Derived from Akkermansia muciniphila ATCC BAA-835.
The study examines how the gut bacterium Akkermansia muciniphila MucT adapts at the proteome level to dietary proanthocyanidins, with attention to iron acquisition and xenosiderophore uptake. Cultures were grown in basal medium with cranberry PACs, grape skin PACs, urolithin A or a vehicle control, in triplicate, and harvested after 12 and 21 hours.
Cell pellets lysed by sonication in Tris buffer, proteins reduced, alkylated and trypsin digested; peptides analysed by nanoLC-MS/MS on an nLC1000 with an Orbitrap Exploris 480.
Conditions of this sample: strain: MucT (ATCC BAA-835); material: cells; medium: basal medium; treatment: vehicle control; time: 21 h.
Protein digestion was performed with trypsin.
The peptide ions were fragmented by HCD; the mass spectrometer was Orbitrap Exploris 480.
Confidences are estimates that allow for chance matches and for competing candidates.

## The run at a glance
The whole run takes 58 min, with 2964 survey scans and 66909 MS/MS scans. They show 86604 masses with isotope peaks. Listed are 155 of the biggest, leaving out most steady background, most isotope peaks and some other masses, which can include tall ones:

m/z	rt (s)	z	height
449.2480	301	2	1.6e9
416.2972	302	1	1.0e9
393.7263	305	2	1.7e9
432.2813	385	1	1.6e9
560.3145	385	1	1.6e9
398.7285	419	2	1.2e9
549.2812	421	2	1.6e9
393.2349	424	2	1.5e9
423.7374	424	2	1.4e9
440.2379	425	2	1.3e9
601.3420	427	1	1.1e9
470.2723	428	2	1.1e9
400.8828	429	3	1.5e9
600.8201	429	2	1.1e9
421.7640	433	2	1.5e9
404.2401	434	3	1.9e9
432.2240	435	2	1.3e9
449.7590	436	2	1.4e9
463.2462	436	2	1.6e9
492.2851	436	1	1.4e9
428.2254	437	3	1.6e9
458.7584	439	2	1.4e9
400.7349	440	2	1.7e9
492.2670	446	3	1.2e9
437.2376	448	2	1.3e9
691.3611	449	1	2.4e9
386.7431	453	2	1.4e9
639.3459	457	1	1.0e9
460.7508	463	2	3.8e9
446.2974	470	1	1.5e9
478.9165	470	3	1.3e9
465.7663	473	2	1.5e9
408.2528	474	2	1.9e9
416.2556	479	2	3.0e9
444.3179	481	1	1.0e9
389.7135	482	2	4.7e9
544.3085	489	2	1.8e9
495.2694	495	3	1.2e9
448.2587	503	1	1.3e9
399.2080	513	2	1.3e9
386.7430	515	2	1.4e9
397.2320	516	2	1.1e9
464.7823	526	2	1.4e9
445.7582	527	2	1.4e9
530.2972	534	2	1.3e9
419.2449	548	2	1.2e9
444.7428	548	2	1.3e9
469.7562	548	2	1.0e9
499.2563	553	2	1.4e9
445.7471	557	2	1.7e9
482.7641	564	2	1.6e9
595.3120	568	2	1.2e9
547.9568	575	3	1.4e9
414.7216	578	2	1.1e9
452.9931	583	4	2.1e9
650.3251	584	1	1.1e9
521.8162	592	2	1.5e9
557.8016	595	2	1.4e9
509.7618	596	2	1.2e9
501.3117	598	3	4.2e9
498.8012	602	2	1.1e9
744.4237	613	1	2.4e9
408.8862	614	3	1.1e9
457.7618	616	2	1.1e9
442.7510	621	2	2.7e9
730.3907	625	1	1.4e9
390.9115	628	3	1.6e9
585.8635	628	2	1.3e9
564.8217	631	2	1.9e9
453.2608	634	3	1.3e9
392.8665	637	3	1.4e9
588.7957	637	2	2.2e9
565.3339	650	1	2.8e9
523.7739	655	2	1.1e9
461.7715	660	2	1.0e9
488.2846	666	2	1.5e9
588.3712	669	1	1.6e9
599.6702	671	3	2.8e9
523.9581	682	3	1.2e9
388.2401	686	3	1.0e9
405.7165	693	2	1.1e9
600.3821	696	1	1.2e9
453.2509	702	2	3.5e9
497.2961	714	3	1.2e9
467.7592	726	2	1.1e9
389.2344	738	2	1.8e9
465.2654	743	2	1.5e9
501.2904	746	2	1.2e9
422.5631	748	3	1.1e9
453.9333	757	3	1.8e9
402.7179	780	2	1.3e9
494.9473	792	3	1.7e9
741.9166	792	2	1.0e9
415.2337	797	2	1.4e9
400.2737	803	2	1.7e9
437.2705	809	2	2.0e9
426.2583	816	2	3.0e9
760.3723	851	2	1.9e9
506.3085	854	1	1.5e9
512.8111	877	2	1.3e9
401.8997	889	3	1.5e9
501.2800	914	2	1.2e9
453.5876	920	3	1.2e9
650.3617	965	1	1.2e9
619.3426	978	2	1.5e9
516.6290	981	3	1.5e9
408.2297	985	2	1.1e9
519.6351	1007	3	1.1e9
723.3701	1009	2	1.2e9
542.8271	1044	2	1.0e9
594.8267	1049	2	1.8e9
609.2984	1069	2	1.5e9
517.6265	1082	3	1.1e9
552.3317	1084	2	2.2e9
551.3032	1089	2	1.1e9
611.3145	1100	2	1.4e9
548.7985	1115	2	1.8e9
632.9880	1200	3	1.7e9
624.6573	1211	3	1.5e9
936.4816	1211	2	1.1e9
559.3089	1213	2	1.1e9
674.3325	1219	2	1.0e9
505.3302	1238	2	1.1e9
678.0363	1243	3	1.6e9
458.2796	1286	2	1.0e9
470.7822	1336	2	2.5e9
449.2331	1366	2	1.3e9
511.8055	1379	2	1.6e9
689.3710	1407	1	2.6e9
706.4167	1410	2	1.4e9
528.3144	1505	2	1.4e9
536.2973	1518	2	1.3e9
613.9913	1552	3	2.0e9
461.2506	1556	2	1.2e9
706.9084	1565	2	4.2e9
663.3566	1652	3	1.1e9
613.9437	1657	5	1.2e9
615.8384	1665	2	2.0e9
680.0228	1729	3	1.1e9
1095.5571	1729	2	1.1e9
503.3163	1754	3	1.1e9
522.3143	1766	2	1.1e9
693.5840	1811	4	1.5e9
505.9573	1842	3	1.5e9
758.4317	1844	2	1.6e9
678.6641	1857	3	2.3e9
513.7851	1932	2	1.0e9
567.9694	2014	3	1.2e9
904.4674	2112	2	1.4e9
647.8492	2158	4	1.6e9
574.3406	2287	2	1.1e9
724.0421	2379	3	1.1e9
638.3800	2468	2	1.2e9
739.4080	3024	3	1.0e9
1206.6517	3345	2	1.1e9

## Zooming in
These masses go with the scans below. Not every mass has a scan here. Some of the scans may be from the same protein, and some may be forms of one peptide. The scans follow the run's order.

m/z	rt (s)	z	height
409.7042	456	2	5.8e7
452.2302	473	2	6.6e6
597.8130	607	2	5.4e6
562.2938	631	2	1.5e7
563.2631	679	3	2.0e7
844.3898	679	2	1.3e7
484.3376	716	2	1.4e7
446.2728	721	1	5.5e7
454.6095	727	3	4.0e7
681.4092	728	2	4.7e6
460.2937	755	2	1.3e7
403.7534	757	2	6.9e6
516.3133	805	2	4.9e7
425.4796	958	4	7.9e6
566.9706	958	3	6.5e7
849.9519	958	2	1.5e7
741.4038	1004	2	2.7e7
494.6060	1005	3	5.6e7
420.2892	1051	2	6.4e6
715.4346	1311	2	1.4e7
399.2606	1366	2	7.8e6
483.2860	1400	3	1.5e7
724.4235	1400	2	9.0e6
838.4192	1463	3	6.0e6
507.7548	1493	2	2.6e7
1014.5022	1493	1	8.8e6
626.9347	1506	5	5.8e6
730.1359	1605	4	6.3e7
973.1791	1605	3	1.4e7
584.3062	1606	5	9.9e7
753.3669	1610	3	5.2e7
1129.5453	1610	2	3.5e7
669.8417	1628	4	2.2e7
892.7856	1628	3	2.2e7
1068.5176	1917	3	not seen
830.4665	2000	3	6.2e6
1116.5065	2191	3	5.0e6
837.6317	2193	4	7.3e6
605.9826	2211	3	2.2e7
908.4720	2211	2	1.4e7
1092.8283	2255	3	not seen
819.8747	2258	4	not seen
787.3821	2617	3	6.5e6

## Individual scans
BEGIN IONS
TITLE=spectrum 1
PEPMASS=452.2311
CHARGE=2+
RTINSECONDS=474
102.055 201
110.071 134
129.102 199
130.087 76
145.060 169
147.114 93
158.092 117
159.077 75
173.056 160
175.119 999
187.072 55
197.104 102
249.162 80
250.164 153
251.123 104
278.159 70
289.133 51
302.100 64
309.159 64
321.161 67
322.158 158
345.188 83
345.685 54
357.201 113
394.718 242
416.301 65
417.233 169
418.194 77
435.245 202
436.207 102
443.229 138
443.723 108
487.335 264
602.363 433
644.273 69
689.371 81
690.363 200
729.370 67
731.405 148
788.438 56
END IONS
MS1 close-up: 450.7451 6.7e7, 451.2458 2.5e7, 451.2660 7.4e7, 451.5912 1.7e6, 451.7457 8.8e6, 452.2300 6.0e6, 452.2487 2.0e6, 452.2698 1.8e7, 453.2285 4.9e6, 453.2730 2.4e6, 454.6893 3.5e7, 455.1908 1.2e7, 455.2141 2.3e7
Peptide call: DGEDARLK
Estimated confidence: 0.99
Not ruled out: none
Protein: Chorismate synthase (aroC, B2UNJ5)
Fragment annotation: 147.114 = y1, 416.301 = y3, 487.335 = y4, 602.363 = y5, 731.405 = y6, 788.438 = y7, 394.718 = y7^2, 173.056 = b2, 302.100 = b3, 644.273 = b6, 129.102 = y1-18, 130.087 = y1-17, 357.201 = y6-18^2, 145.060 = a2, 443.229 = parent-18^2, 443.723 = parent-17^2, 102.055 = imm(E)

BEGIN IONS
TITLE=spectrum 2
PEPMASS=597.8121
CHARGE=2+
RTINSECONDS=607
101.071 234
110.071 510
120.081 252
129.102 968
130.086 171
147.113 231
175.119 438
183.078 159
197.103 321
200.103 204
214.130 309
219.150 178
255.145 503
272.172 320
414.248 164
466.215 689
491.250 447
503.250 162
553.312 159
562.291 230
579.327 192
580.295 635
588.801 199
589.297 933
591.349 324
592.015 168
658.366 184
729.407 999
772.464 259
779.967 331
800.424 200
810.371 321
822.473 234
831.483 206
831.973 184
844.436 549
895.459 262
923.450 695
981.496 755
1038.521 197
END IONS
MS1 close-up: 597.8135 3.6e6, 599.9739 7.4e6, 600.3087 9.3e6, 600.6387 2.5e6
Peptide call: GRHDAC(+71.04)VLPR
Estimated confidence: 0.75
Not ruled out: none
Protein: Chorismate synthase (aroC, B2UNJ5), if the peptide is right
Fragment annotation: 175.119 = y1, 272.172 = y2, 658.366 = y5, 729.407 = y6, 844.436 = y7, 981.496 = y8, 491.250 = y8^2, 214.130 = b2, 466.215 = b4, 810.371 = b7, 923.450 = b8, 255.145 = y2-17, 197.103 = b2-17, 895.459 = a8, 588.801 = parent-18^2, 589.297 = parent-17^2, 110.071 = imm(H)

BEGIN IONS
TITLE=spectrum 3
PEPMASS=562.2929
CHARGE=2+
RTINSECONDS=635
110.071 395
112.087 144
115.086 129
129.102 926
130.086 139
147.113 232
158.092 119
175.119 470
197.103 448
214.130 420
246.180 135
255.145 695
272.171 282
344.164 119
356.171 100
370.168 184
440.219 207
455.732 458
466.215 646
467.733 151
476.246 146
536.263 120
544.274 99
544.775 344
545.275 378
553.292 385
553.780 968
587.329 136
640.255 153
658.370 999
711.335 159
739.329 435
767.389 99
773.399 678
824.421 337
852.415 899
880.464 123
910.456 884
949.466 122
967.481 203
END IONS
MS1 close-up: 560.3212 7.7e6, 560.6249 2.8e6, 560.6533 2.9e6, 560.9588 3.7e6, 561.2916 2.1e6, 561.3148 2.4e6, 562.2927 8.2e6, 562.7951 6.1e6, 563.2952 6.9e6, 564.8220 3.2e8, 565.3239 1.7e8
Peptide call: GRHDACVLPR
Estimated confidence: 0.99
Not ruled out: none
Protein: Chorismate synthase (aroC, B2UNJ5)
Fragment annotation: 175.119 = y1, 272.171 = y2, 587.329 = y5, 658.370 = y6, 773.399 = y7, 910.456 = y8, 455.732 = y8^2, 214.130 = b2, 466.215 = b4, 640.255 = b6, 739.329 = b7, 370.168 = b7^2, 852.415 = b8, 949.466 = b9, 158.092 = y1-17, 255.145 = y2-17, 197.103 = b2-17, 711.335 = a7, 824.421 = a8, 553.292 = parent-18^2, 553.780 = parent-17^2, 110.071 = imm(H), 112.087 = imm(R-17)

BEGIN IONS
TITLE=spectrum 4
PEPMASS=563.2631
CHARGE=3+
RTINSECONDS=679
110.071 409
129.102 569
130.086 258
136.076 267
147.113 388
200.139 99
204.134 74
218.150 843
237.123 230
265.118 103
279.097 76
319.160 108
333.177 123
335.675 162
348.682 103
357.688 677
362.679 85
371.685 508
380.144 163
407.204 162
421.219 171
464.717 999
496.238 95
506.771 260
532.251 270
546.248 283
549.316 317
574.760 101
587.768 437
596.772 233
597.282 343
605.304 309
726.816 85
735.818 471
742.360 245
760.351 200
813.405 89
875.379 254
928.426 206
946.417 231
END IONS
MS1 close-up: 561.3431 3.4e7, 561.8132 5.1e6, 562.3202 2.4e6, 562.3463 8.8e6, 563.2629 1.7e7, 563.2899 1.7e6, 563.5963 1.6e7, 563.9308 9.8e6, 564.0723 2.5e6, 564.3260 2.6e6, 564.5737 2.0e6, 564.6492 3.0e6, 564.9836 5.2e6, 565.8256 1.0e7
Peptide call: TYRPSHADYTYDAK
Estimated confidence: 0.99
Not ruled out: none
Protein: Chorismate synthase (aroC, B2UNJ5)
Fragment annotation: 147.113 = y1, 218.150 = y2, 333.177 = y3, 496.238 = y4, 597.282 = y5, 760.351 = y6, 875.379 = y7, 946.417 = y8, 265.118 = b2, 421.219 = b3, 605.304 = b5, 742.360 = b6, 371.685 = b6^2, 813.405 = b7, 407.204 = b7^2, 928.426 = b8, 464.717 = b8^2, 546.248 = b9^2, 596.772 = b10^2, 735.818 = b12^2, 129.102 = y1-18, 130.086 = y1-17, 200.139 = y2-18, 362.679 = b6-18^2, 587.768 = b10-18^2, 726.816 = b12-18^2, 237.123 = a2, 279.097 = internal DY, 380.144 = internal DYT, 110.071 = imm(H), 136.076 = imm(Y)

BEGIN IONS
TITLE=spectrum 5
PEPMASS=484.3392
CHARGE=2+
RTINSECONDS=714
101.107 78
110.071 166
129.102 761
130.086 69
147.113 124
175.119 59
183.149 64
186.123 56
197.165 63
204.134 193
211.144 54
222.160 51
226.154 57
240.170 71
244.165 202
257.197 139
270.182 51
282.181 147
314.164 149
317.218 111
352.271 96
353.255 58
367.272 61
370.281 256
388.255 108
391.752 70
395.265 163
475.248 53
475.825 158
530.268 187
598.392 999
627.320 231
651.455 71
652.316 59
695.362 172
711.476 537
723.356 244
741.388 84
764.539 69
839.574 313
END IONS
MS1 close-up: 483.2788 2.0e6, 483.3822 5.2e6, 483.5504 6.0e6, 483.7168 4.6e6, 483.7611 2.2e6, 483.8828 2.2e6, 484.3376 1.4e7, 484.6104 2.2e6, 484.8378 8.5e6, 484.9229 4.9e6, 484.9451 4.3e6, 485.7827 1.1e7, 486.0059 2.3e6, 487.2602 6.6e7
Peptide call: KKIPLALGK
Estimated confidence: 0.99
Not ruled out: none
Protein: Cell divisionFtsK/SpoIIIE (Amuc_2076, B2UPB4)
Fragment annotation: 147.113 = y1, 204.134 = y2, 317.218 = y3, 388.255 = y4, 598.392 = y6, 711.476 = y7, 839.574 = y8, 257.197 = b2, 370.281 = b3, 651.455 = b6, 764.539 = b7, 129.102 = y1-18, 130.086 = y1-17, 186.123 = y2-18, 240.170 = b2-17, 352.271 = b3-18, 353.255 = b3-17, 101.107 = a1, 475.825 = parent-17^2, 183.149 = internal IP-28, 211.144 = internal IP, 282.181 = internal PLA, 395.265 = internal IPLA

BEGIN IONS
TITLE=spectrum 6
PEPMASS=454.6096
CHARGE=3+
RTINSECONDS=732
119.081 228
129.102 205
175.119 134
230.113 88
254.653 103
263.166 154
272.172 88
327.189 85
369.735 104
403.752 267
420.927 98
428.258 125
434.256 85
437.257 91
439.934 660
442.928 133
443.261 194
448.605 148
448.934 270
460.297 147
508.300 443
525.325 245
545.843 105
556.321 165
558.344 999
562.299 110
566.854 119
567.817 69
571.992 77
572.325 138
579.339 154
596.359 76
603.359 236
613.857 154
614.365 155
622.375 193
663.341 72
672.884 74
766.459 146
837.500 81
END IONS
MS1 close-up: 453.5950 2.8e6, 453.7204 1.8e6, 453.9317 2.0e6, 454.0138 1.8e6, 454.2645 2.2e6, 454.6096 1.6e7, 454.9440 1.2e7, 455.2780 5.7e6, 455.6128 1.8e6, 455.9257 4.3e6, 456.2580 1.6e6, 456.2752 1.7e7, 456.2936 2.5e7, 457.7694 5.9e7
Peptide call: TQGRLPLAPRPR
Estimated confidence: 0.99
Not ruled out: none
Protein: Cell divisionFtsK/SpoIIIE (Amuc_2076, B2UPB4)
Fragment annotation: 175.119 = y1, 272.172 = y2, 525.325 = y4, 263.166 = y4^2, 596.359 = y5, 403.752 = y7^2, 460.297 = y8^2, 566.854 = y10^2, 420.927 = y11^3, 230.113 = b2, 556.321 = b5, 327.189 = b6^2, 766.459 = b7, 837.500 = b8, 508.300 = y4-17, 254.653 = y4-17^2, 579.339 = y5-17, 558.344 = y10-17^2, 622.375 = y11-17^2, 448.605 = parent-18^3, 448.934 = parent-17^3

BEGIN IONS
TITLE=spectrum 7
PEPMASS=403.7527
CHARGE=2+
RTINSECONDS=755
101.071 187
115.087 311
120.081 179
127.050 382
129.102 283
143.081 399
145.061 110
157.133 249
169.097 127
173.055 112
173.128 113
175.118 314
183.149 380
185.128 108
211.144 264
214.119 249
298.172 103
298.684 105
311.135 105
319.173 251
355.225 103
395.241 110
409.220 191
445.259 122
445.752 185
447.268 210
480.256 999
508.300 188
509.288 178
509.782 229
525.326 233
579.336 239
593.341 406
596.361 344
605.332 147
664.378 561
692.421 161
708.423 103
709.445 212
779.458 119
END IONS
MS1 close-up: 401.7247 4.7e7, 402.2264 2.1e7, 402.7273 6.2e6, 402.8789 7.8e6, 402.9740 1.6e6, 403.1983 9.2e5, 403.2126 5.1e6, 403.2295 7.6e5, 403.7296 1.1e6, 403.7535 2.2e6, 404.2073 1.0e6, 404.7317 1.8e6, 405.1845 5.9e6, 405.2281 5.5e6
Against scan 6, this peptide measures about 555.32 Da lighter. Recurring here: that scan's y1, y4 and y5. Shifted by that mass: that scan's b7 to 211.144 (b2 here).
Peptide call: PLAPRPR
Estimated confidence: 0.95
Not ruled out: none
Protein: Cell divisionFtsK/SpoIIIE (Amuc_2076, B2UPB4)
Fragment annotation: 175.118 = y1, 525.326 = y4, 596.361 = y5, 298.684 = y5^2, 709.445 = y6, 355.225 = y6^2, 211.144 = b2, 508.300 = y4-17, 579.336 = y5-17, 692.421 = y6-17, 183.149 = a2, 395.241 = parent-17^2

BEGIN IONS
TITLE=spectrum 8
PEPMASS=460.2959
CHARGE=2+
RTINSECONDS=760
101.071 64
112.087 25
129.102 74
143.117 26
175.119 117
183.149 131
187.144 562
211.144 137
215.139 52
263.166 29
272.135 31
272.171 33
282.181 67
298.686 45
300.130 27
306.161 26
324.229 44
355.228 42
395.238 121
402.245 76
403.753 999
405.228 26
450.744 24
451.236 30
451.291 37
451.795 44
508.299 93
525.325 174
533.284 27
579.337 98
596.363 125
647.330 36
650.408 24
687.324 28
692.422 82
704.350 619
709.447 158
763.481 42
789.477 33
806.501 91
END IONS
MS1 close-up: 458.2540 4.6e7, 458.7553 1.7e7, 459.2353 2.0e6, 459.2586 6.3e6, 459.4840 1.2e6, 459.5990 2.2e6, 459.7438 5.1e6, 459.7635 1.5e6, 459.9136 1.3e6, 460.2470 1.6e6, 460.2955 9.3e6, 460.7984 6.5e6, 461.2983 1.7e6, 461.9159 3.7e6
Relative to scan 7, this peptide measures about 113.09 Da heavier. Shared peaks include scan 7's y1, y4, y5, y5^2, y6 and y6^2. Moved by the same mass: that scan's b2 to 324.229 (b3 here).
Peptide call: LPLAPRPR
Estimated confidence: 0.99
Not ruled out: none
Protein: Cell divisionFtsK/SpoIIIE (Amuc_2076, B2UPB4)
Fragment annotation: 175.119 = y1, 272.171 = y2, 525.325 = y4, 263.166 = y4^2, 596.363 = y5, 298.686 = y5^2, 709.447 = y6, 355.228 = y6^2, 806.501 = y7, 403.753 = y7^2, 211.144 = b2, 324.229 = b3, 508.299 = y4-17, 579.337 = y5-17, 692.422 = y6-17, 789.477 = y7-17, 395.238 = y7-17^2, 183.149 = a2, 451.291 = parent-18^2, 282.181 = internal PLA, 112.087 = imm(R-17)

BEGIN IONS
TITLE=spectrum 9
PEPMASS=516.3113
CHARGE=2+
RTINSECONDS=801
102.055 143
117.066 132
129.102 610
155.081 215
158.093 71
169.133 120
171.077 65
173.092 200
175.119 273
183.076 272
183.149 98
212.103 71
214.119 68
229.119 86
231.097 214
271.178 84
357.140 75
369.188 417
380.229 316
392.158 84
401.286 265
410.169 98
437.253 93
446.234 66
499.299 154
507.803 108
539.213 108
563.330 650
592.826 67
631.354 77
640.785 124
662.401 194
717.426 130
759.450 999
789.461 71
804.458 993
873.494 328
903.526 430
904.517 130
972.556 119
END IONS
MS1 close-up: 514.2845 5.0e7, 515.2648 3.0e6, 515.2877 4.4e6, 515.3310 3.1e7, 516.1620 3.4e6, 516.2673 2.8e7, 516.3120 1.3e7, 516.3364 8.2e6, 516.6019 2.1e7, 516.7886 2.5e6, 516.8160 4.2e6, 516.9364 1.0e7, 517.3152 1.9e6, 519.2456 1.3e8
Peptide call: KVSTSLLQR
Estimated confidence: 0.90
Not ruled out: none
Protein: Cell divisionFtsK/SpoIIIE (Amuc_2076, B2UPB4)
Fragment annotation: 175.119 = y1, 717.426 = y6, 804.458 = y7, 903.526 = y8, 158.093 = y1-17, 507.803 = parent-17^2
Looks chimeric with: EAGSTEVNPVYRPK, charge 3, m/z 516.27; its peaks: 563.330 = y4, 662.401 = y5, 759.450 = y6, 873.494 = y7

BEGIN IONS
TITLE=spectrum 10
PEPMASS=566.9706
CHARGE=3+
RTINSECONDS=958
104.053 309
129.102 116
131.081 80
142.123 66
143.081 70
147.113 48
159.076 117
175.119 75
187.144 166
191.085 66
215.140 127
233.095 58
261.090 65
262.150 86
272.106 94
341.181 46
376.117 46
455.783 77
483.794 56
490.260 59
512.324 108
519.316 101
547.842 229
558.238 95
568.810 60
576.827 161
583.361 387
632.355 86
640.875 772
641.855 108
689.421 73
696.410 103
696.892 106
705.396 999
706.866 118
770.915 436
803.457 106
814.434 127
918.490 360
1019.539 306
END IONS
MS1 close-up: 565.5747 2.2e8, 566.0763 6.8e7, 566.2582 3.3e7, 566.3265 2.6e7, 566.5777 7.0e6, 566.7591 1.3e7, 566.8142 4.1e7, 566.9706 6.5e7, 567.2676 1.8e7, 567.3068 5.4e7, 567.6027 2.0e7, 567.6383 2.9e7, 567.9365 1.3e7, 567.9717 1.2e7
Peptide call: ASMEDAALSAPRPVRK
Estimated confidence: 0.99
Not ruled out: none
Protein: Cell divisionFtsK/SpoIIIE (Amuc_2076, B2UPB4)
Fragment annotation: 147.113 = y1, 455.783 = y8^2, 512.324 = y9^2, 547.842 = y10^2, 583.361 = y11^2, 640.875 = y12^2, 705.396 = y13^2, 770.915 = y14^2, 814.434 = y15^2, 159.076 = b2, 129.102 = y1-18, 632.355 = y12-17^2, 272.106 = b3-18, 131.081 = a2, 143.081 = internal AA, 233.095 = internal ME-28, 261.090 = internal ME, 376.117 = internal MED, 104.053 = imm(M)

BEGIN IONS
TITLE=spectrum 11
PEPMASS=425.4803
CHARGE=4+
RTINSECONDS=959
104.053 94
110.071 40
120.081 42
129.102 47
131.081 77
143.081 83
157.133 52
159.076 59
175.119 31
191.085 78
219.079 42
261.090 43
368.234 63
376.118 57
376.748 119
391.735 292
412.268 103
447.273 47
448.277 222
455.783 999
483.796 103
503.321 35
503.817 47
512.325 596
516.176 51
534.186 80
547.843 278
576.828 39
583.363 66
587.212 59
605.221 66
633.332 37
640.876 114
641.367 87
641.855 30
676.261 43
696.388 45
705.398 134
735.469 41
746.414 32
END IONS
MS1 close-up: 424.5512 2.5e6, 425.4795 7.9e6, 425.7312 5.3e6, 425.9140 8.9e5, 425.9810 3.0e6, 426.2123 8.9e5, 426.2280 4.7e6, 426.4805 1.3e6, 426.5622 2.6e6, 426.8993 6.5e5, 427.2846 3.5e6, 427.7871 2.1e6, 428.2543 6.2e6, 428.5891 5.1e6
The same neutral mass as scan 10, at another charge and at about the same time. Recurring here: scan 10's b2, y8^2, y9^2, y10^2, y11^2, y12^2 and y13^2.
Peptide call: ASMEDAALSAPRPVRK
Estimated confidence: 0.99
Not ruled out: none
Protein: Cell divisionFtsK/SpoIIIE (Amuc_2076, B2UPB4)
Fragment annotation: 376.748 = y6^2, 412.268 = y7^2, 455.783 = y8^2, 512.325 = y9^2, 547.843 = y10^2, 583.363 = y11^2, 640.876 = y12^2, 705.398 = y13^2, 159.076 = b2, 534.186 = b5, 605.221 = b6, 676.261 = b7, 129.102 = y1-18, 735.469 = y6-17, 368.234 = y6-17^2, 447.273 = y8-17^2, 503.321 = y9-18^2, 503.817 = y9-17^2, 696.388 = y13-18^2, 516.176 = b5-18, 587.212 = b6-18, 131.081 = a2, 143.081 = internal AA, 191.085 = internal SM-28, 219.079 = internal SM, 261.090 = internal ME, 376.118 = internal MED, 104.053 = imm(M)

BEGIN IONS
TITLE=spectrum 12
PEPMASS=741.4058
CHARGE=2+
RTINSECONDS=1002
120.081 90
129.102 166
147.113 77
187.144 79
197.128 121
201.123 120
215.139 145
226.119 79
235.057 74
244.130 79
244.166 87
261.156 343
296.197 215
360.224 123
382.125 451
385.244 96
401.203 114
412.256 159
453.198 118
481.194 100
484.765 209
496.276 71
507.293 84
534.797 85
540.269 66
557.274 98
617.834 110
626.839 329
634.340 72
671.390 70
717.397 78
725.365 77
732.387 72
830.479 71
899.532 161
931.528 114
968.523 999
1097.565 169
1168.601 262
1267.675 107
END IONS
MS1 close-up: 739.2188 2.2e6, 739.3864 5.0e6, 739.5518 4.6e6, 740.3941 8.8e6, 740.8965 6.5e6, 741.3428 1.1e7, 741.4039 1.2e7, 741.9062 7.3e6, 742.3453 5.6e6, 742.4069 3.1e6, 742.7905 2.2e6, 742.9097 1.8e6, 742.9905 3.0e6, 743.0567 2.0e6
Peptide call: ITVAEPAEMKPAPK
Estimated confidence: 0.99
Not ruled out: none
Protein: Cell divisionFtsK/SpoIIIE (Amuc_2076, B2UPB4)
Fragment annotation: 147.113 = y1, 244.166 = y2, 412.256 = y4, 671.390 = y6, 968.523 = y9, 484.765 = y9^2, 1097.565 = y10, 1168.601 = y11, 1267.675 = y12, 634.340 = y12^2, 215.139 = b2, 385.244 = b4, 129.102 = y1-18, 197.128 = b2-18, 296.197 = b3-18, 496.276 = b5-18, 187.144 = a2, 201.123 = internal TV, 401.203 = internal TVAE, 557.274 = internal PAEMK

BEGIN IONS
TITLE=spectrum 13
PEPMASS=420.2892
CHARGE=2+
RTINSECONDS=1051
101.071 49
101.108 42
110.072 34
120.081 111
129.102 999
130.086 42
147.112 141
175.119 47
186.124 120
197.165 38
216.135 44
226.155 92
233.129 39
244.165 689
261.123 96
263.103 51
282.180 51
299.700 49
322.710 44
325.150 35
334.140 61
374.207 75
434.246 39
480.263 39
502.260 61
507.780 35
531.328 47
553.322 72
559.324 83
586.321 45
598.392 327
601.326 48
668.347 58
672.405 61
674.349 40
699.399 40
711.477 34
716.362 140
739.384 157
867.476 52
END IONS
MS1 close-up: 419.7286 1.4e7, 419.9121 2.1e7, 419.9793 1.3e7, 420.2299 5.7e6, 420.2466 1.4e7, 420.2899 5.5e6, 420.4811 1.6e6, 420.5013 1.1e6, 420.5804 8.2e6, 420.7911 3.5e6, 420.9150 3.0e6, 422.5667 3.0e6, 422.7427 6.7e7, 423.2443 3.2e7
Relative to scan 5, this peptide measures about 128.10 Da lighter. Recurring here: scan 5's y1, y6 and y7.
Peptide call: KIPLALGK
Estimated confidence: 0.90
Not ruled out: none
Protein: Cell divisionFtsK/SpoIIIE (Amuc_2076, B2UPB4)
Fragment annotation: 147.112 = y1, 598.392 = y6, 299.700 = y6^2, 711.477 = y7, 129.102 = y1-18, 130.086 = y1-17, 186.124 = y2-18, 101.108 = a1
Looks chimeric with: ISKFDAFKADQHIR, charge 4, m/z 419.73; its peaks: 175.119 = y1, 553.322 = y4, 668.347 = y5, 739.384 = y6, 867.476 = y7

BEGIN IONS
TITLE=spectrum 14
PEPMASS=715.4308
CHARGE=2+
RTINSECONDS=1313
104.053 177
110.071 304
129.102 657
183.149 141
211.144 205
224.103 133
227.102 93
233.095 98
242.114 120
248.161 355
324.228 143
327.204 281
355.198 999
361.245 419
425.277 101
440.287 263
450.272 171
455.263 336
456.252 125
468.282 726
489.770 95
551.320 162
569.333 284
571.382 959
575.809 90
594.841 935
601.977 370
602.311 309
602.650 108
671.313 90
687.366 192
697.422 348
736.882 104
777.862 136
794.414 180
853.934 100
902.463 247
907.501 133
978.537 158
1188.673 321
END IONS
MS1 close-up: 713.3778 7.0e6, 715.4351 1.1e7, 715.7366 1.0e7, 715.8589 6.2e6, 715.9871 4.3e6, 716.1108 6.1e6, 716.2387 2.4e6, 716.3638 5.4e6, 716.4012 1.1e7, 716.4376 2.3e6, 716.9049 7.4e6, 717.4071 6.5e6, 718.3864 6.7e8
Peptide call: KIPLALGKDVYGR
Estimated confidence: 0.90
Not ruled out: none
Protein: Cell divisionFtsK/SpoIIIE (Amuc_2076, B2UPB4)
Fragment annotation: 794.414 = y7, 907.501 = y8, 978.537 = y9, 489.770 = y9^2, 1188.673 = y11, 594.841 = y11^2

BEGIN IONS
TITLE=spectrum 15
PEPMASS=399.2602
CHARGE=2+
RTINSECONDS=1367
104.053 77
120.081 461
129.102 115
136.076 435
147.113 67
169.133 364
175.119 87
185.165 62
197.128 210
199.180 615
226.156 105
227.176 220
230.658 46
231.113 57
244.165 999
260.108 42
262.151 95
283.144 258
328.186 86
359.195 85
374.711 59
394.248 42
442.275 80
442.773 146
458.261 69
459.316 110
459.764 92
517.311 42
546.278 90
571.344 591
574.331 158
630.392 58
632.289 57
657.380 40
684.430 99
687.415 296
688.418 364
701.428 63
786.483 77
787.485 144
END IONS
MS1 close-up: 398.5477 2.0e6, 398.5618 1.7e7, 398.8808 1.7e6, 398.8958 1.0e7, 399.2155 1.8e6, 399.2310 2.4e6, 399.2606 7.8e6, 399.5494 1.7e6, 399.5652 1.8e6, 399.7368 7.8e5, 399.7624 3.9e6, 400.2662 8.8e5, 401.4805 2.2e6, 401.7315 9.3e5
Peptide call: LILVDPK
Estimated confidence: 0.99
Not ruled out: none
Protein: Cell divisionFtsK/SpoIIIE (Amuc_2076, B2UPB4)
Fragment annotation: 147.113 = y1, 244.165 = y2, 359.195 = y3, 458.261 = y4, 571.344 = y5, 684.430 = y6, 227.176 = b2, 129.102 = y1-18, 226.156 = y2-18, 199.180 = a2, 328.186 = internal LVD

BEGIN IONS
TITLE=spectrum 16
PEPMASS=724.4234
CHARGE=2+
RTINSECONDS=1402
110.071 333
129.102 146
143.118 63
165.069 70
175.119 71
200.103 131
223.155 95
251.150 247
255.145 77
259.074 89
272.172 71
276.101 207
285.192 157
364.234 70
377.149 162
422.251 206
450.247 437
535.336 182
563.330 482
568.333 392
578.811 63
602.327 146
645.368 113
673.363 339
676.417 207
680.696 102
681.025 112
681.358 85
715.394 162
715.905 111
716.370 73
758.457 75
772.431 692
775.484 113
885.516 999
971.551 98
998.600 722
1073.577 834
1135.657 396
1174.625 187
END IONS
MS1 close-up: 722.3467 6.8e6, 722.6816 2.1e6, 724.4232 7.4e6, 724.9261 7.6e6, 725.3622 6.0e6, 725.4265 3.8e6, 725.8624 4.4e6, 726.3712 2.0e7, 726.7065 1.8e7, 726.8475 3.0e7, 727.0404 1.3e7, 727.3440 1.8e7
Peptide call: AAGIHLIVATQTPR
Estimated confidence: 0.99
Not ruled out: none
Protein: Cell divisionFtsK/SpoIIIE (Amuc_2076, B2UPB4)
Fragment annotation: 175.119 = y1, 272.172 = y2, 602.327 = y5, 673.363 = y6, 772.431 = y7, 885.516 = y8, 998.600 = y9, 1135.657 = y10, 568.333 = y10^2, 200.103 = b3, 450.247 = b5, 563.330 = b6, 676.417 = b7, 775.484 = b8, 255.145 = y2-17, 422.251 = a5, 535.336 = a6, 715.905 = parent-17^2, 223.155 = internal IH-28, 251.150 = internal IH, 364.234 = internal IHL, 110.071 = imm(H)

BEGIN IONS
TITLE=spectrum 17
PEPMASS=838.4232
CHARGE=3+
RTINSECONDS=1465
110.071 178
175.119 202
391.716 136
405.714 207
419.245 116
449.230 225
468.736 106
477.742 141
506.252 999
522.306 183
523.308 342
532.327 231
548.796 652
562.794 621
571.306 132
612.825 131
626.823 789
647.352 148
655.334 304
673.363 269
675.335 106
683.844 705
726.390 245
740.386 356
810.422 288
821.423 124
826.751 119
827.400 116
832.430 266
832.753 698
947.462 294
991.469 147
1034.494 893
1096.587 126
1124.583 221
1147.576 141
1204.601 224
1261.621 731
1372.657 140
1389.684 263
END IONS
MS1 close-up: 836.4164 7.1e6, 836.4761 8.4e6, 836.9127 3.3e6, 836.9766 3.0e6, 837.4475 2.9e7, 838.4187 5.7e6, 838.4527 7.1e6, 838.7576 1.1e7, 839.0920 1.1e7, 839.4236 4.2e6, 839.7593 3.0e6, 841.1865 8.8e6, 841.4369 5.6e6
Peptide call: VRTTTNHSGGIQGGISNGEDILMR
Estimated confidence: 0.99
Not ruled out: none
Protein: Chorismate synthase (aroC, B2UNJ5)
Fragment annotation: 175.119 = y1, 419.245 = y3, 532.327 = y4, 647.352 = y5, 947.462 = y8, 1034.494 = y9, 1147.576 = y10, 1204.601 = y11, 1261.621 = y12, 1389.684 = y13, 673.363 = b6, 810.422 = b7, 405.714 = b7^2, 449.230 = b8^2, 477.742 = b9^2, 506.252 = b10^2, 1124.583 = b11, 562.794 = b11^2, 626.823 = b12^2, 655.334 = b13^2, 683.844 = b14^2, 740.386 = b15^2, 991.469 = b20^2, 1372.657 = y13-17, 468.736 = b9-18^2, 675.335 = b14-17^2, 1096.587 = a11, 832.753 = parent-17^3, 110.071 = imm(H)

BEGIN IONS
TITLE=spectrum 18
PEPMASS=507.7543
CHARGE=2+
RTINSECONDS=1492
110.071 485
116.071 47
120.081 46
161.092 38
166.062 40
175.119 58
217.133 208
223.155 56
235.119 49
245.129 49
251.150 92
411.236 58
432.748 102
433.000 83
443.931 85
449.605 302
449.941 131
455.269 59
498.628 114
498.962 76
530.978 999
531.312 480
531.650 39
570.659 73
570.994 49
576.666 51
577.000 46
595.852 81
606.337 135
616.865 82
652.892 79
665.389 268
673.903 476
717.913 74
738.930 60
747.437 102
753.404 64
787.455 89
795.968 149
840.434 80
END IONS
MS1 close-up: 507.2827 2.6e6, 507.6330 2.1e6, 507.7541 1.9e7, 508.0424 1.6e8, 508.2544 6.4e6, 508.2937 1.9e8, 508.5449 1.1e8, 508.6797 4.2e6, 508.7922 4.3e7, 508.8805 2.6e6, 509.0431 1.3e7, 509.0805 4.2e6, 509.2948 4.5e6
Peptide call: SSSFGQVFR
Estimated confidence: 0.90
Not ruled out: none
Protein: Chorismate synthase (aroC, B2UNJ5)
Fragment annotation: 175.119 = y1, 606.337 = y5, 753.404 = y6, 840.434 = y7, 120.081 = imm(F)

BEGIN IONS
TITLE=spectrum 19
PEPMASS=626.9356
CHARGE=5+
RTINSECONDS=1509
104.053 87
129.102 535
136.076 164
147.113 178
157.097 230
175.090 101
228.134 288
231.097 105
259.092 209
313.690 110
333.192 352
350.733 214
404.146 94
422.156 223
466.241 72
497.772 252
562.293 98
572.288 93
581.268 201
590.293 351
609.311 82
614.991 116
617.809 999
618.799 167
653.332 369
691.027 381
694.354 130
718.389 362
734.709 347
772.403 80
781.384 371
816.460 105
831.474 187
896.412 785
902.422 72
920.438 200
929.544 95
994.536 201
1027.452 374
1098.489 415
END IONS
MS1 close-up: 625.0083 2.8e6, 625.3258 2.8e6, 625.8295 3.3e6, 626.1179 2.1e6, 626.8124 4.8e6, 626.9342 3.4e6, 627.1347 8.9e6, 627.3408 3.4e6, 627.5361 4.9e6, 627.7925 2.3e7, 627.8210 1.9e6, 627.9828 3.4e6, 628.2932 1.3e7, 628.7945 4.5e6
Peptide call: IGFKPTATLMIDQQTVNRDGEDARLKGR
Estimated confidence: 0.60
Not ruled out: none
Protein: Chorismate synthase (aroC, B2UNJ5), if the peptide is right
Fragment annotation: 350.733 = y6^2, 614.991 = y16^3, 653.332 = y17^3, 691.027 = y18^3, 734.709 = y19^3, 772.403 = y20^3, 816.460 = b8, 929.544 = b9, 313.690 = b6-18^2, 104.053 = imm(M)
Looks chimeric with: GVAMDSLDQYR, charge 2, m/z 627.79; its peaks: 157.097 = b2, 228.134 = b3, 466.241 = y3, 581.268 = y4, 694.354 = y5, 781.384 = y6, 896.412 = y7, 1027.452 = y8, 1098.489 = y9

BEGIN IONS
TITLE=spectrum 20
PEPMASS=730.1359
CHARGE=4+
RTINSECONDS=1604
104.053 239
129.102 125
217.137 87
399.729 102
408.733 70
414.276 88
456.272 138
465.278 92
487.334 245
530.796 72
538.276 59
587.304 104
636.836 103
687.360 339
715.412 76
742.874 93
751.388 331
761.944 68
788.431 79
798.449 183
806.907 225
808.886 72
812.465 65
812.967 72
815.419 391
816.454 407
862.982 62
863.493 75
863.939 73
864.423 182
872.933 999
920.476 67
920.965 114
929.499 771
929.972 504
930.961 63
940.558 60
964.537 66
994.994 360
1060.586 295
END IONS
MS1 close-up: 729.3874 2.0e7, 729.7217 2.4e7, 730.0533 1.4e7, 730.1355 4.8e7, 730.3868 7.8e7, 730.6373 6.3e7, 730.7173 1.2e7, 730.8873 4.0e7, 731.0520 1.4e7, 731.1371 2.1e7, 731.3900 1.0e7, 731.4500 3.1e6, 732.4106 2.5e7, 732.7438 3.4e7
Peptide call: IGFKPTATLMIDQQTVNRDGEDARLK
Estimated confidence: 0.99
Not ruled out: none
Protein: Chorismate synthase (aroC, B2UNJ5)
Fragment annotation: 487.334 = y4, 788.431 = y7, 587.304 = y10^2, 636.836 = y11^2, 687.360 = y12^2, 751.388 = y13^2, 815.419 = y14^2, 872.933 = y15^2, 994.994 = y17^2, 715.412 = b7, 816.454 = b8, 408.733 = b8^2, 465.278 = b9^2, 1060.586 = b10, 530.796 = b10^2, 129.102 = y1-18, 742.874 = y13-17^2, 806.907 = y14-17^2, 864.423 = y15-17^2, 920.476 = y16-18^2, 920.965 = y16-17^2, 798.449 = b8-18, 399.729 = b8-18^2, 456.272 = b9-18^2, 104.053 = imm(M)

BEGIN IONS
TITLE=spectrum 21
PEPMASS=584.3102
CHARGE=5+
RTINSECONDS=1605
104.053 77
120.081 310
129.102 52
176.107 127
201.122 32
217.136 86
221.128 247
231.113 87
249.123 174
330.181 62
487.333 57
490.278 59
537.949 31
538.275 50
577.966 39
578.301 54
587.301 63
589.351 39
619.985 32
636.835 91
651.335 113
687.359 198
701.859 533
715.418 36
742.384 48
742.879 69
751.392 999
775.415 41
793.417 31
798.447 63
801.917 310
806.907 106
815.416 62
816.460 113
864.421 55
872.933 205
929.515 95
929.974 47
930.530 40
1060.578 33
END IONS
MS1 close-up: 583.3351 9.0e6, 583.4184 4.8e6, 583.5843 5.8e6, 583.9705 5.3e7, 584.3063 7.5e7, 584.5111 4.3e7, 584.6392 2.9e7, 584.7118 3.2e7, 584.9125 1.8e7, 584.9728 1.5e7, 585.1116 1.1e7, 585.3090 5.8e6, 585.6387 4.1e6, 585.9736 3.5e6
Same neutral mass as scan 20, at another charge and at about the same time. The peaks in common include that scan's b10, y4, y10^2, y11^2, y12^2, y13^2, y14^2 and y15^2.
Peptide call: IGFKPTATLMIDQQTVNRDGEDARLK
Estimated confidence: 0.90
Not ruled out: none
Protein: Chorismate synthase (aroC, B2UNJ5)
Fragment annotation: 487.333 = y4, 587.301 = y10^2, 636.835 = y11^2, 687.359 = y12^2, 751.392 = y13^2, 815.416 = y14^2, 872.933 = y15^2, 619.985 = y16^3, 715.418 = b7, 816.460 = b8, 1060.578 = b10, 129.102 = y1-18, 578.301 = y10-18^2, 742.384 = y13-18^2, 742.879 = y13-17^2, 806.907 = y14-17^2, 864.421 = y15-17^2, 798.447 = b8-18, 201.122 = internal TV, 104.053 = imm(M), 120.081 = imm(F)

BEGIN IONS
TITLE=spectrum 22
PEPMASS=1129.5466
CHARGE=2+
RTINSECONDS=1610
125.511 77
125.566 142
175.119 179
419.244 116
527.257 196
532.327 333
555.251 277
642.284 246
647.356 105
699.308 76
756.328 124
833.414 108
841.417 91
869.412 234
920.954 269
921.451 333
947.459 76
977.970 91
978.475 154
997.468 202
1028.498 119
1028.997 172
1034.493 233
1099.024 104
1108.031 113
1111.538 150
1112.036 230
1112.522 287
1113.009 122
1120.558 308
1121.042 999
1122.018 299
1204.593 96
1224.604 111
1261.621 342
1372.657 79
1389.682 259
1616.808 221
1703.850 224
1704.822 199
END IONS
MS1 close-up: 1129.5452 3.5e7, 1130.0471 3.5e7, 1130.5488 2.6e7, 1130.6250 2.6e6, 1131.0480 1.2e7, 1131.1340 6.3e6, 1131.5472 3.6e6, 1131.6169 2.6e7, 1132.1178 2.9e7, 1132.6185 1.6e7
Against scan 17, the neutral mass is about 255.17 Da lighter. Recurring here: that scan's y3, y4, y5, y8, y9, y11, y12 and y13. Shifted by that mass: scan 17's b7 to 555.251 (b5 here), b11 to 869.412 (b9 here).
Peptide call: TTTNHSGGIQGGISNGEDILMR
Estimated confidence: 0.99
Not ruled out: none
Protein: Chorismate synthase (aroC, B2UNJ5)
Fragment annotation: 175.119 = y1, 419.244 = y3, 532.327 = y4, 647.356 = y5, 833.414 = y7, 947.459 = y8, 1034.493 = y9, 1204.593 = y11, 1261.621 = y12, 1389.682 = y13, 1616.808 = y16, 1703.850 = y17, 920.954 = y18^2, 977.970 = y19^2, 1028.498 = y20^2, 555.251 = b5, 642.284 = b6, 699.308 = b7, 756.328 = b8, 869.412 = b9, 997.468 = b10, 1224.604 = b13, 1372.657 = y13-17, 527.257 = a5, 841.417 = a9, 1121.042 = parent-17^2, 921.451 = y18^2 isotope, 978.475 = y19^2 isotope, 1028.997 = y20^2 isotope

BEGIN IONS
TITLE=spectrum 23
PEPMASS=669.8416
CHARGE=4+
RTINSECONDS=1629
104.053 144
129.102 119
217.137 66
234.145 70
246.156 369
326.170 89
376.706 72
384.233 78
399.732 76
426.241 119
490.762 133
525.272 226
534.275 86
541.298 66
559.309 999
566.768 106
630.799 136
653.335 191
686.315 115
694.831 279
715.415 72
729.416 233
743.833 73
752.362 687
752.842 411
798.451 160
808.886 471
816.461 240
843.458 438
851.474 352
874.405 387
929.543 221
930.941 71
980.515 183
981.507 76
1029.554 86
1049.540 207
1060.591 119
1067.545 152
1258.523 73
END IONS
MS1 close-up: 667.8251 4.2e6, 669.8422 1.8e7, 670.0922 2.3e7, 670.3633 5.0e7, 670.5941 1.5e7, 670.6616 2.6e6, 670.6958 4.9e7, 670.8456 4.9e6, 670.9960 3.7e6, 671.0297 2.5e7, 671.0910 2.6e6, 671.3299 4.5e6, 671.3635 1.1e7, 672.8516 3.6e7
Relative to scan 20, the neutral mass is about 241.18 Da lighter. The peaks in common include scan 20's b7, b8 and b10. Shifted by that mass, divided by the ion's charge: scan 20's y4 to 246.156 (y2 here), y12^2 to 566.768 (y10^2 here), y13^2 to 630.799 (y11^2 here), y14^2 to 694.831 (y12^2 here), y17^2 to 874.405 (y15^2 here).
Peptide call: IGFKPTATLMIDQQTVNRDGEDAR
Estimated confidence: 0.90
Not ruled out: none
Protein: Chorismate synthase (aroC, B2UNJ5)
Fragment annotation: 246.156 = y2, 566.768 = y10^2, 630.799 = y11^2, 694.831 = y12^2, 808.886 = y14^2, 874.405 = y15^2, 930.941 = y16^2, 715.415 = b7, 816.461 = b8, 929.543 = b9, 1060.591 = b10, 686.315 = y12-17^2, 743.833 = y13-17^2, 798.451 = b8-18, 399.732 = b8-18^2, 104.053 = imm(M)
Looks chimeric with: AGVRPGDVVESVNGIPLDSK, charge 3, m/z 670.36; its peaks: 234.145 = y2, 384.233 = b4, 559.309 = y5, 653.335 = b7, 729.416 = y7, 843.458 = y8, 851.474 = b9, 980.515 = b10, 1029.554 = y10, 1067.545 = b11

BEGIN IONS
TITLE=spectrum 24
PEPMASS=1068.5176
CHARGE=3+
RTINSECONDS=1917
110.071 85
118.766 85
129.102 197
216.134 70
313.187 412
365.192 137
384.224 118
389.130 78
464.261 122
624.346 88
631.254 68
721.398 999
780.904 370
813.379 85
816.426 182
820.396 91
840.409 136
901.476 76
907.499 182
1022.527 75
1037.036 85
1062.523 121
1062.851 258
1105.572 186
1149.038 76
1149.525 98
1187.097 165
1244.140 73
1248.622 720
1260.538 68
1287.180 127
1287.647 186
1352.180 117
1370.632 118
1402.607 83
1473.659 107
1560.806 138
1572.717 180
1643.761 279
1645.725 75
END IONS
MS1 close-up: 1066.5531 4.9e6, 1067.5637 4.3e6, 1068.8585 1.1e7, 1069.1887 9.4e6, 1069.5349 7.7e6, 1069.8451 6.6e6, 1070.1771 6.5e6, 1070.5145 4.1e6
Peptide call: TGDDLESLYHEAAAVAPSKPEDSVPPPSAPR
Estimated confidence: 0.99
Not ruled out: none
Protein: Cell divisionFtsK/SpoIIIE (Amuc_2076, B2UPB4)
Fragment annotation: 624.346 = y6, 721.398 = y7, 907.499 = y9, 1022.527 = y10, 1248.622 = y12, 1560.806 = y15, 780.904 = y15^2, 816.426 = y16^2, 901.476 = y18^2, 1037.036 = y21^2, 1105.572 = y22^2, 1187.097 = y23^2, 389.130 = b4, 631.254 = b6, 1260.538 = b11, 1402.607 = b13, 1473.659 = b14, 1572.717 = b15, 1643.761 = b16, 1149.038 = b22^2, 813.379 = b16-18^2, 1062.523 = parent-18^3, 1062.851 = parent-17^3, 216.134 = internal SK, 313.187 = internal PSK, 384.224 = internal APSK, 110.071 = imm(H)

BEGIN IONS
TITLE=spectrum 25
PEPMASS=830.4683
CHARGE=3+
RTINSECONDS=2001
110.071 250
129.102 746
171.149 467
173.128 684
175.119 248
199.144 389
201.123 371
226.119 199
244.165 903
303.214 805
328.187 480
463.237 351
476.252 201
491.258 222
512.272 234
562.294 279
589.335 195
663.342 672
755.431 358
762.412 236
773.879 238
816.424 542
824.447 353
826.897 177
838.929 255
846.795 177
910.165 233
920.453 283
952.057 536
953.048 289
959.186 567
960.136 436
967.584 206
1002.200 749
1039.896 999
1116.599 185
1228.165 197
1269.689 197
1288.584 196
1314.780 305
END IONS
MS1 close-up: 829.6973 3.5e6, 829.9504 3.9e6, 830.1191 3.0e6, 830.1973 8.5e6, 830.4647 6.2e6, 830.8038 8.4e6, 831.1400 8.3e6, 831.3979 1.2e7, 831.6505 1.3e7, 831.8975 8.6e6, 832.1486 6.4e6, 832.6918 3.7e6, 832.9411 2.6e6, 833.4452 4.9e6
Peptide call: VVEMQPYSKLPHLIVPVVTDPK
Estimated confidence: 0.90
Not ruled out: none
Protein: Cell divisionFtsK/SpoIIIE (Amuc_2076, B2UPB4)
Fragment annotation: 244.165 = y2, 755.431 = y7, 967.584 = y9, 1314.780 = y12, 952.057 = y17^2, 199.144 = b2, 328.187 = b3, 129.102 = y1-18, 171.149 = a2, 476.252 = internal PYSK, 512.272 = internal PVVTD, 589.335 = internal PYSKL, 110.071 = imm(H)

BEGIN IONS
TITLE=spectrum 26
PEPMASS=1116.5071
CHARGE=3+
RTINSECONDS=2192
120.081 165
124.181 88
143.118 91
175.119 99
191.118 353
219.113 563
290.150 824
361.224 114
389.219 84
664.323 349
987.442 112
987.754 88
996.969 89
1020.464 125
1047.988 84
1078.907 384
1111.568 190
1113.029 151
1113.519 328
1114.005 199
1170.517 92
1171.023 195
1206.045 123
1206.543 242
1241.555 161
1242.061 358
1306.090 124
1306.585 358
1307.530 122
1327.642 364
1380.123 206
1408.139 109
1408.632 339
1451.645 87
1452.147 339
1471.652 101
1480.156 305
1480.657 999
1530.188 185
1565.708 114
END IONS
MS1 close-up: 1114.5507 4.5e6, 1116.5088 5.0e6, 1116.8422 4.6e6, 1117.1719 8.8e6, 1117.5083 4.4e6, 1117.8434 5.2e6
Peptide call: AFAVGSGFEAADMTGLEHNDPFYMQGC(+71.04)RVR
Estimated confidence: 0.35
Not ruled out: none
Protein: Chorismate synthase (aroC, B2UNJ5), if the peptide is right
Fragment annotation: 175.119 = y1, 1327.642 = y10, 664.323 = y10^2, 996.969 = y16^2, 1170.517 = y19^2, 1206.045 = y20^2, 1241.555 = y21^2, 1306.090 = y22^2, 1408.139 = y24^2, 1451.645 = y25^2, 1480.156 = y26^2, 219.113 = b2, 290.150 = b3, 389.219 = b4, 1471.652 = y26-17^2, 191.118 = a2, 361.224 = a4, 120.081 = imm(F), 1171.023 = y19^2 isotope, 1206.543 = y20^2 isotope, 1242.061 = y21^2 isotope, 1306.585 = y22^2 isotope, 1408.632 = y24^2 isotope, 1480.657 = y26^2 isotope

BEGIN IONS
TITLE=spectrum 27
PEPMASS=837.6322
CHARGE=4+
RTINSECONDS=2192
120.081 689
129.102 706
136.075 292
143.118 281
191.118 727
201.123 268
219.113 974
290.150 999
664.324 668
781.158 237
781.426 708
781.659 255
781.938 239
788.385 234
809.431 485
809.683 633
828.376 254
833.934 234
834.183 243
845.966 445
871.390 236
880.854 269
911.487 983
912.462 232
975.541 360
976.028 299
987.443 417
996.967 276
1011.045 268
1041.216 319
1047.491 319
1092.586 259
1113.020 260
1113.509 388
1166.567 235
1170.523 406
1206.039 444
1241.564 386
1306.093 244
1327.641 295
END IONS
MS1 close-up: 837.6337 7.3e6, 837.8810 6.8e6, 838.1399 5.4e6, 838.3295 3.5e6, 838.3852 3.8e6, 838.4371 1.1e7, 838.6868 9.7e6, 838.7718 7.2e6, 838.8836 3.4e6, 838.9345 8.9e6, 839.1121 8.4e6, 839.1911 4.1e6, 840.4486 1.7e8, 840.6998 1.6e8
Peptide call: AFAVGSGFEAADMTGLEHNDPFYMQGC(+71.04)RVR
Estimated confidence: 0.35
Not ruled out: none
Protein: Chorismate synthase (aroC, B2UNJ5), if the peptide is right
Fragment annotation: 1327.641 = y10, 664.324 = y10^2, 996.967 = y16^2, 1047.491 = y17^2, 1113.020 = y18^2, 1170.523 = y19^2, 1206.039 = y20^2, 1241.564 = y21^2, 1306.093 = y22^2, 219.113 = b2, 290.150 = b3, 191.118 = a2, 120.081 = imm(F), 136.075 = imm(Y)

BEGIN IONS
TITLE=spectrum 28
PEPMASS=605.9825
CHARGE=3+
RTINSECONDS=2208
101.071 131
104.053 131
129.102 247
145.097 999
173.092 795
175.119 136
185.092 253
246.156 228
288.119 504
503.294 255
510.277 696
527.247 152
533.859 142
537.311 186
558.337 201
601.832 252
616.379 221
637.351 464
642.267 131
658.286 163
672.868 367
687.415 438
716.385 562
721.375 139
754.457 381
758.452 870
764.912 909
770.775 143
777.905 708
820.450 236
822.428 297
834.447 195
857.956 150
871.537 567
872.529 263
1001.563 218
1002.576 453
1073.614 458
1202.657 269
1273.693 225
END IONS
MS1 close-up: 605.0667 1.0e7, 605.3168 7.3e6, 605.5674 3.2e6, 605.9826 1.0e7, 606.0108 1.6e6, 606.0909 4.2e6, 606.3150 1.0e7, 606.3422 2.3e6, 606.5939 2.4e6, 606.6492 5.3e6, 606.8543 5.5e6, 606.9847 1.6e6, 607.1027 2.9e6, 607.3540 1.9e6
Peptide call: TADPSAAEAMIAAIKEAR
Estimated confidence: 0.99
Not ruled out: none
Protein: Chorismate synthase (aroC, B2UNJ5)
Fragment annotation: 175.119 = y1, 246.156 = y2, 503.294 = y4, 616.379 = y5, 687.415 = y6, 758.452 = y7, 871.537 = y8, 1002.576 = y9, 1073.614 = y10, 537.311 = y10^2, 1202.657 = y11, 601.832 = y11^2, 1273.693 = y12, 637.351 = y12^2, 672.868 = y13^2, 716.385 = y14^2, 764.912 = y15^2, 510.277 = y15^3, 822.428 = y16^2, 173.092 = b2, 288.119 = b3, 721.375 = b15^2, 145.097 = a2, 185.092 = internal PS, 527.247 = internal PSAAEA, 104.053 = imm(M)

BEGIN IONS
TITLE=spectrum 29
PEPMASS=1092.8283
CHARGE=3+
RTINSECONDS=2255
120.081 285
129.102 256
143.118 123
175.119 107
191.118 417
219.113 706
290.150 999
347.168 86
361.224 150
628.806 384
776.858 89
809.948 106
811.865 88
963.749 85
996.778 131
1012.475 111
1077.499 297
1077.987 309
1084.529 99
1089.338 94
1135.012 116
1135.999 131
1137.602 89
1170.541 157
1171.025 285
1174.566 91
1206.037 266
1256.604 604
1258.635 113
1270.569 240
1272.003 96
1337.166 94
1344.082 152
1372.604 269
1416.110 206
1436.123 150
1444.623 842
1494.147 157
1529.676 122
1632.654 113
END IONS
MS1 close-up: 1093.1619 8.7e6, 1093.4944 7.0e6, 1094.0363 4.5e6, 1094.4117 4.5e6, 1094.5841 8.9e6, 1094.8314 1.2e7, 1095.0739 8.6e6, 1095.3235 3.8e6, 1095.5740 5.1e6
Peptide call: AFAVGSGFEAADMTGLEHNDPFYMQGCRVR
Estimated confidence: 0.99
Not ruled out: none
Protein: Chorismate synthase (aroC, B2UNJ5)
Fragment annotation: 175.119 = y1, 1012.475 = y8, 1256.604 = y10, 628.806 = y10^2, 811.865 = y13^2, 1077.499 = y18^2, 1135.012 = y19^2, 1170.541 = y20^2, 1206.037 = y21^2, 1270.569 = y22^2, 1416.110 = y25^2, 1444.623 = y26^2, 1494.147 = y27^2, 1529.676 = y28^2, 219.113 = b2, 290.150 = b3, 1344.082 = b25^2, 1372.604 = b26^2, 1436.123 = y26-17^2, 191.118 = a2, 120.081 = imm(F)

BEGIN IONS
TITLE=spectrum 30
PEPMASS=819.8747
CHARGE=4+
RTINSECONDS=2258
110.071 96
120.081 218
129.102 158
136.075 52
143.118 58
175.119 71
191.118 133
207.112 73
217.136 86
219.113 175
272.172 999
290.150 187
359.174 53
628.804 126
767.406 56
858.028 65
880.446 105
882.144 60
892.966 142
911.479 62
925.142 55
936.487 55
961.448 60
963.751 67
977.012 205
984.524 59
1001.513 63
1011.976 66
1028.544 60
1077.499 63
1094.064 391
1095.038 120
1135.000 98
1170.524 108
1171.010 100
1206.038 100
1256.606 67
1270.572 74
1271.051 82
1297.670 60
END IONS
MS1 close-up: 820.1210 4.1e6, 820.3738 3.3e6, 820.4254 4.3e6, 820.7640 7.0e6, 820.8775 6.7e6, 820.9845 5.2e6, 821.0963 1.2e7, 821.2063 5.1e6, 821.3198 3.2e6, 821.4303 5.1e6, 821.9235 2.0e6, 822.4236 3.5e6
Same neutral mass as scan 29, at another charge and at about the same time. Shared peaks include scan 29's y1, y10, y10^2, y18^2, y19^2, y20^2, y21^2 and y22^2.
Peptide call: AFAVGSGFEAADMTGLEHNDPFYMQGCRVR
Estimated confidence: 0.90
Not ruled out: none
Protein: Chorismate synthase (aroC, B2UNJ5)
Fragment annotation: 175.119 = y1, 1256.606 = y10, 628.804 = y10^2, 961.448 = y16^2, 1011.976 = y17^2, 1077.499 = y18^2, 1135.000 = y19^2, 1170.524 = y20^2, 1206.038 = y21^2, 1270.572 = y22^2, 219.113 = b2, 290.150 = b3, 1271.051 = b24-18^2, 191.118 = a2, 110.071 = imm(H), 120.081 = imm(F), 136.075 = imm(Y)

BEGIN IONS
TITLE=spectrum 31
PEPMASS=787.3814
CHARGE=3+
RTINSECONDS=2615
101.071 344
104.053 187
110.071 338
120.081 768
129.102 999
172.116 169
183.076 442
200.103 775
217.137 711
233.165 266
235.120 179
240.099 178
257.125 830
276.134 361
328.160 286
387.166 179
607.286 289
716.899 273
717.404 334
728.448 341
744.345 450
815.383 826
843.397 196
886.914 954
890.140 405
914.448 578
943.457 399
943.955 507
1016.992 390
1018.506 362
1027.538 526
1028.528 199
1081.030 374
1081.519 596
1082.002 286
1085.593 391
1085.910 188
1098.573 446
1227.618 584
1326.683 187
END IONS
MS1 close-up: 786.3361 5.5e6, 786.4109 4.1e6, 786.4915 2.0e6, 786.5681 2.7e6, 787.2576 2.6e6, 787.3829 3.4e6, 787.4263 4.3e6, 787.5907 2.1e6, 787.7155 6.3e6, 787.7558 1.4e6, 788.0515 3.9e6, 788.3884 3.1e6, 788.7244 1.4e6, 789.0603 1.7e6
Peptide call: AQGAFISDDEVEALVAHCASQAK
Estimated confidence: 0.99
Not ruled out: none
Protein: Cell divisionFtsK/SpoIIIE (Amuc_2076, B2UPB4)
Fragment annotation: 607.286 = y6, 744.345 = y7, 815.383 = y8, 914.448 = y9, 1027.538 = y10, 1098.573 = y11, 1227.618 = y12, 1326.683 = y13, 843.397 = y16^2, 886.914 = y17^2, 943.457 = y18^2, 1016.992 = y19^2, 200.103 = b2, 257.125 = b3, 328.160 = b4, 129.102 = y1-18, 183.076 = b2-17, 240.099 = b3-17, 276.134 = internal GAF, 101.071 = imm(Q), 110.071 = imm(H), 120.081 = imm(F), 943.955 = y18^2 isotope

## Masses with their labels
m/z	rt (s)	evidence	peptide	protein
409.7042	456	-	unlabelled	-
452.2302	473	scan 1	DGEDARLK	aroC
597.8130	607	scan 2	GRHDAC(+71.04)VLPR (uncertain)	aroC, if the peptide is right
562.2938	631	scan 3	GRHDACVLPR	aroC
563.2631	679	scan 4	TYRPSHADYTYDAK	aroC
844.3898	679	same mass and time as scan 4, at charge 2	TYRPSHADYTYDAK	aroC
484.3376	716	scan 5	KKIPLALGK	Cell divisionFtsK/SpoIIIE (B2UPB4)
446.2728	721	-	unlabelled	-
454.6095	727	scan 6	TQGRLPLAPRPR	Cell divisionFtsK/SpoIIIE (B2UPB4)
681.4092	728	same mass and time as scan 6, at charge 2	TQGRLPLAPRPR	Cell divisionFtsK/SpoIIIE (B2UPB4)
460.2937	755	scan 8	LPLAPRPR	Cell divisionFtsK/SpoIIIE (B2UPB4)
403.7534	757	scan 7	PLAPRPR	Cell divisionFtsK/SpoIIIE (B2UPB4)
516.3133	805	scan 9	KVSTSLLQR	Cell divisionFtsK/SpoIIIE (B2UPB4)
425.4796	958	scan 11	ASMEDAALSAPRPVRK	Cell divisionFtsK/SpoIIIE (B2UPB4)
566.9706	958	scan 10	ASMEDAALSAPRPVRK	Cell divisionFtsK/SpoIIIE (B2UPB4)
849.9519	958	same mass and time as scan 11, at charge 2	ASMEDAALSAPRPVRK	Cell divisionFtsK/SpoIIIE (B2UPB4)
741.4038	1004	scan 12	ITVAEPAEMKPAPK	Cell divisionFtsK/SpoIIIE (B2UPB4)
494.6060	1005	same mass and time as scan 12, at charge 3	ITVAEPAEMKPAPK	Cell divisionFtsK/SpoIIIE (B2UPB4)
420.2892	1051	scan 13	KIPLALGK	Cell divisionFtsK/SpoIIIE (B2UPB4)
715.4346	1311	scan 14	KIPLALGKDVYGR	Cell divisionFtsK/SpoIIIE (B2UPB4)
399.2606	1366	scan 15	LILVDPK	Cell divisionFtsK/SpoIIIE (B2UPB4)
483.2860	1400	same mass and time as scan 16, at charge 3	AAGIHLIVATQTPR	Cell divisionFtsK/SpoIIIE (B2UPB4)
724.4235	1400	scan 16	AAGIHLIVATQTPR	Cell divisionFtsK/SpoIIIE (B2UPB4)
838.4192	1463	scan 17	VRTTTNHSGGIQGGISNGEDILMR	aroC
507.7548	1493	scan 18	SSSFGQVFR	aroC
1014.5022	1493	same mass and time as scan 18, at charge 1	SSSFGQVFR	aroC
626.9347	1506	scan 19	IGFKPTATLMIDQQTVNRDGEDARLKGR (uncertain)	aroC, if the peptide is right
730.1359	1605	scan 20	IGFKPTATLMIDQQTVNRDGEDARLK	aroC
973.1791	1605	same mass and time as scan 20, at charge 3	IGFKPTATLMIDQQTVNRDGEDARLK	aroC
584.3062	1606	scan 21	IGFKPTATLMIDQQTVNRDGEDARLK	aroC
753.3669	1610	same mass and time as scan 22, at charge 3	TTTNHSGGIQGGISNGEDILMR	aroC
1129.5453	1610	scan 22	TTTNHSGGIQGGISNGEDILMR	aroC
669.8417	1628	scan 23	IGFKPTATLMIDQQTVNRDGEDAR	aroC
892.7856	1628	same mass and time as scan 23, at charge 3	IGFKPTATLMIDQQTVNRDGEDAR	aroC
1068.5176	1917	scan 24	TGDDLESLYHEAAAVAPSKPEDSVPPPSAPR	Cell divisionFtsK/SpoIIIE (B2UPB4)
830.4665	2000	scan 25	VVEMQPYSKLPHLIVPVVTDPK	Cell divisionFtsK/SpoIIIE (B2UPB4)
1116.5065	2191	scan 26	AFAVGSGFEAADMTGLEHNDPFYMQGC(+71.04)RVR (only a guess)	aroC, if the peptide is right
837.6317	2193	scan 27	AFAVGSGFEAADMTGLEHNDPFYMQGC(+71.04)RVR (only a guess)	aroC, if the peptide is right
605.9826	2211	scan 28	TADPSAAEAMIAAIKEAR	aroC
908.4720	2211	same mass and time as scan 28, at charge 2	TADPSAAEAMIAAIKEAR	aroC
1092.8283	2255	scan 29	AFAVGSGFEAADMTGLEHNDPFYMQGCRVR	aroC
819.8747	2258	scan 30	AFAVGSGFEAADMTGLEHNDPFYMQGCRVR	aroC
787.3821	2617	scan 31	AQGAFISDDEVEALVAHCASQAK	Cell divisionFtsK/SpoIIIE (B2UPB4)

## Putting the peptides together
- Scans 1, 3, 4, 17, 18, 20, 21, 22, 23, 28, 29 and 30: 10 peptides of Chorismate synthase (aroC, B2UNJ5). These scans cover residues 2-10, 100-113, 184-201, 246-323 and 326-335 of its 361 residues. Scans 2, 19, 26 and 27 may belong here too.
- Scans 5, 6, 7, 8, 9, 10, 11, 12, 13, 14, 15, 16, 24, 25 and 31: 14 peptides of Cell divisionFtsK/SpoIIIE (Amuc_2076, B2UPB4). These scans cover residues 204-219, 230-286, 430-443, 487-515, 638-651, 708-730 and 773-781 of its 818 residues.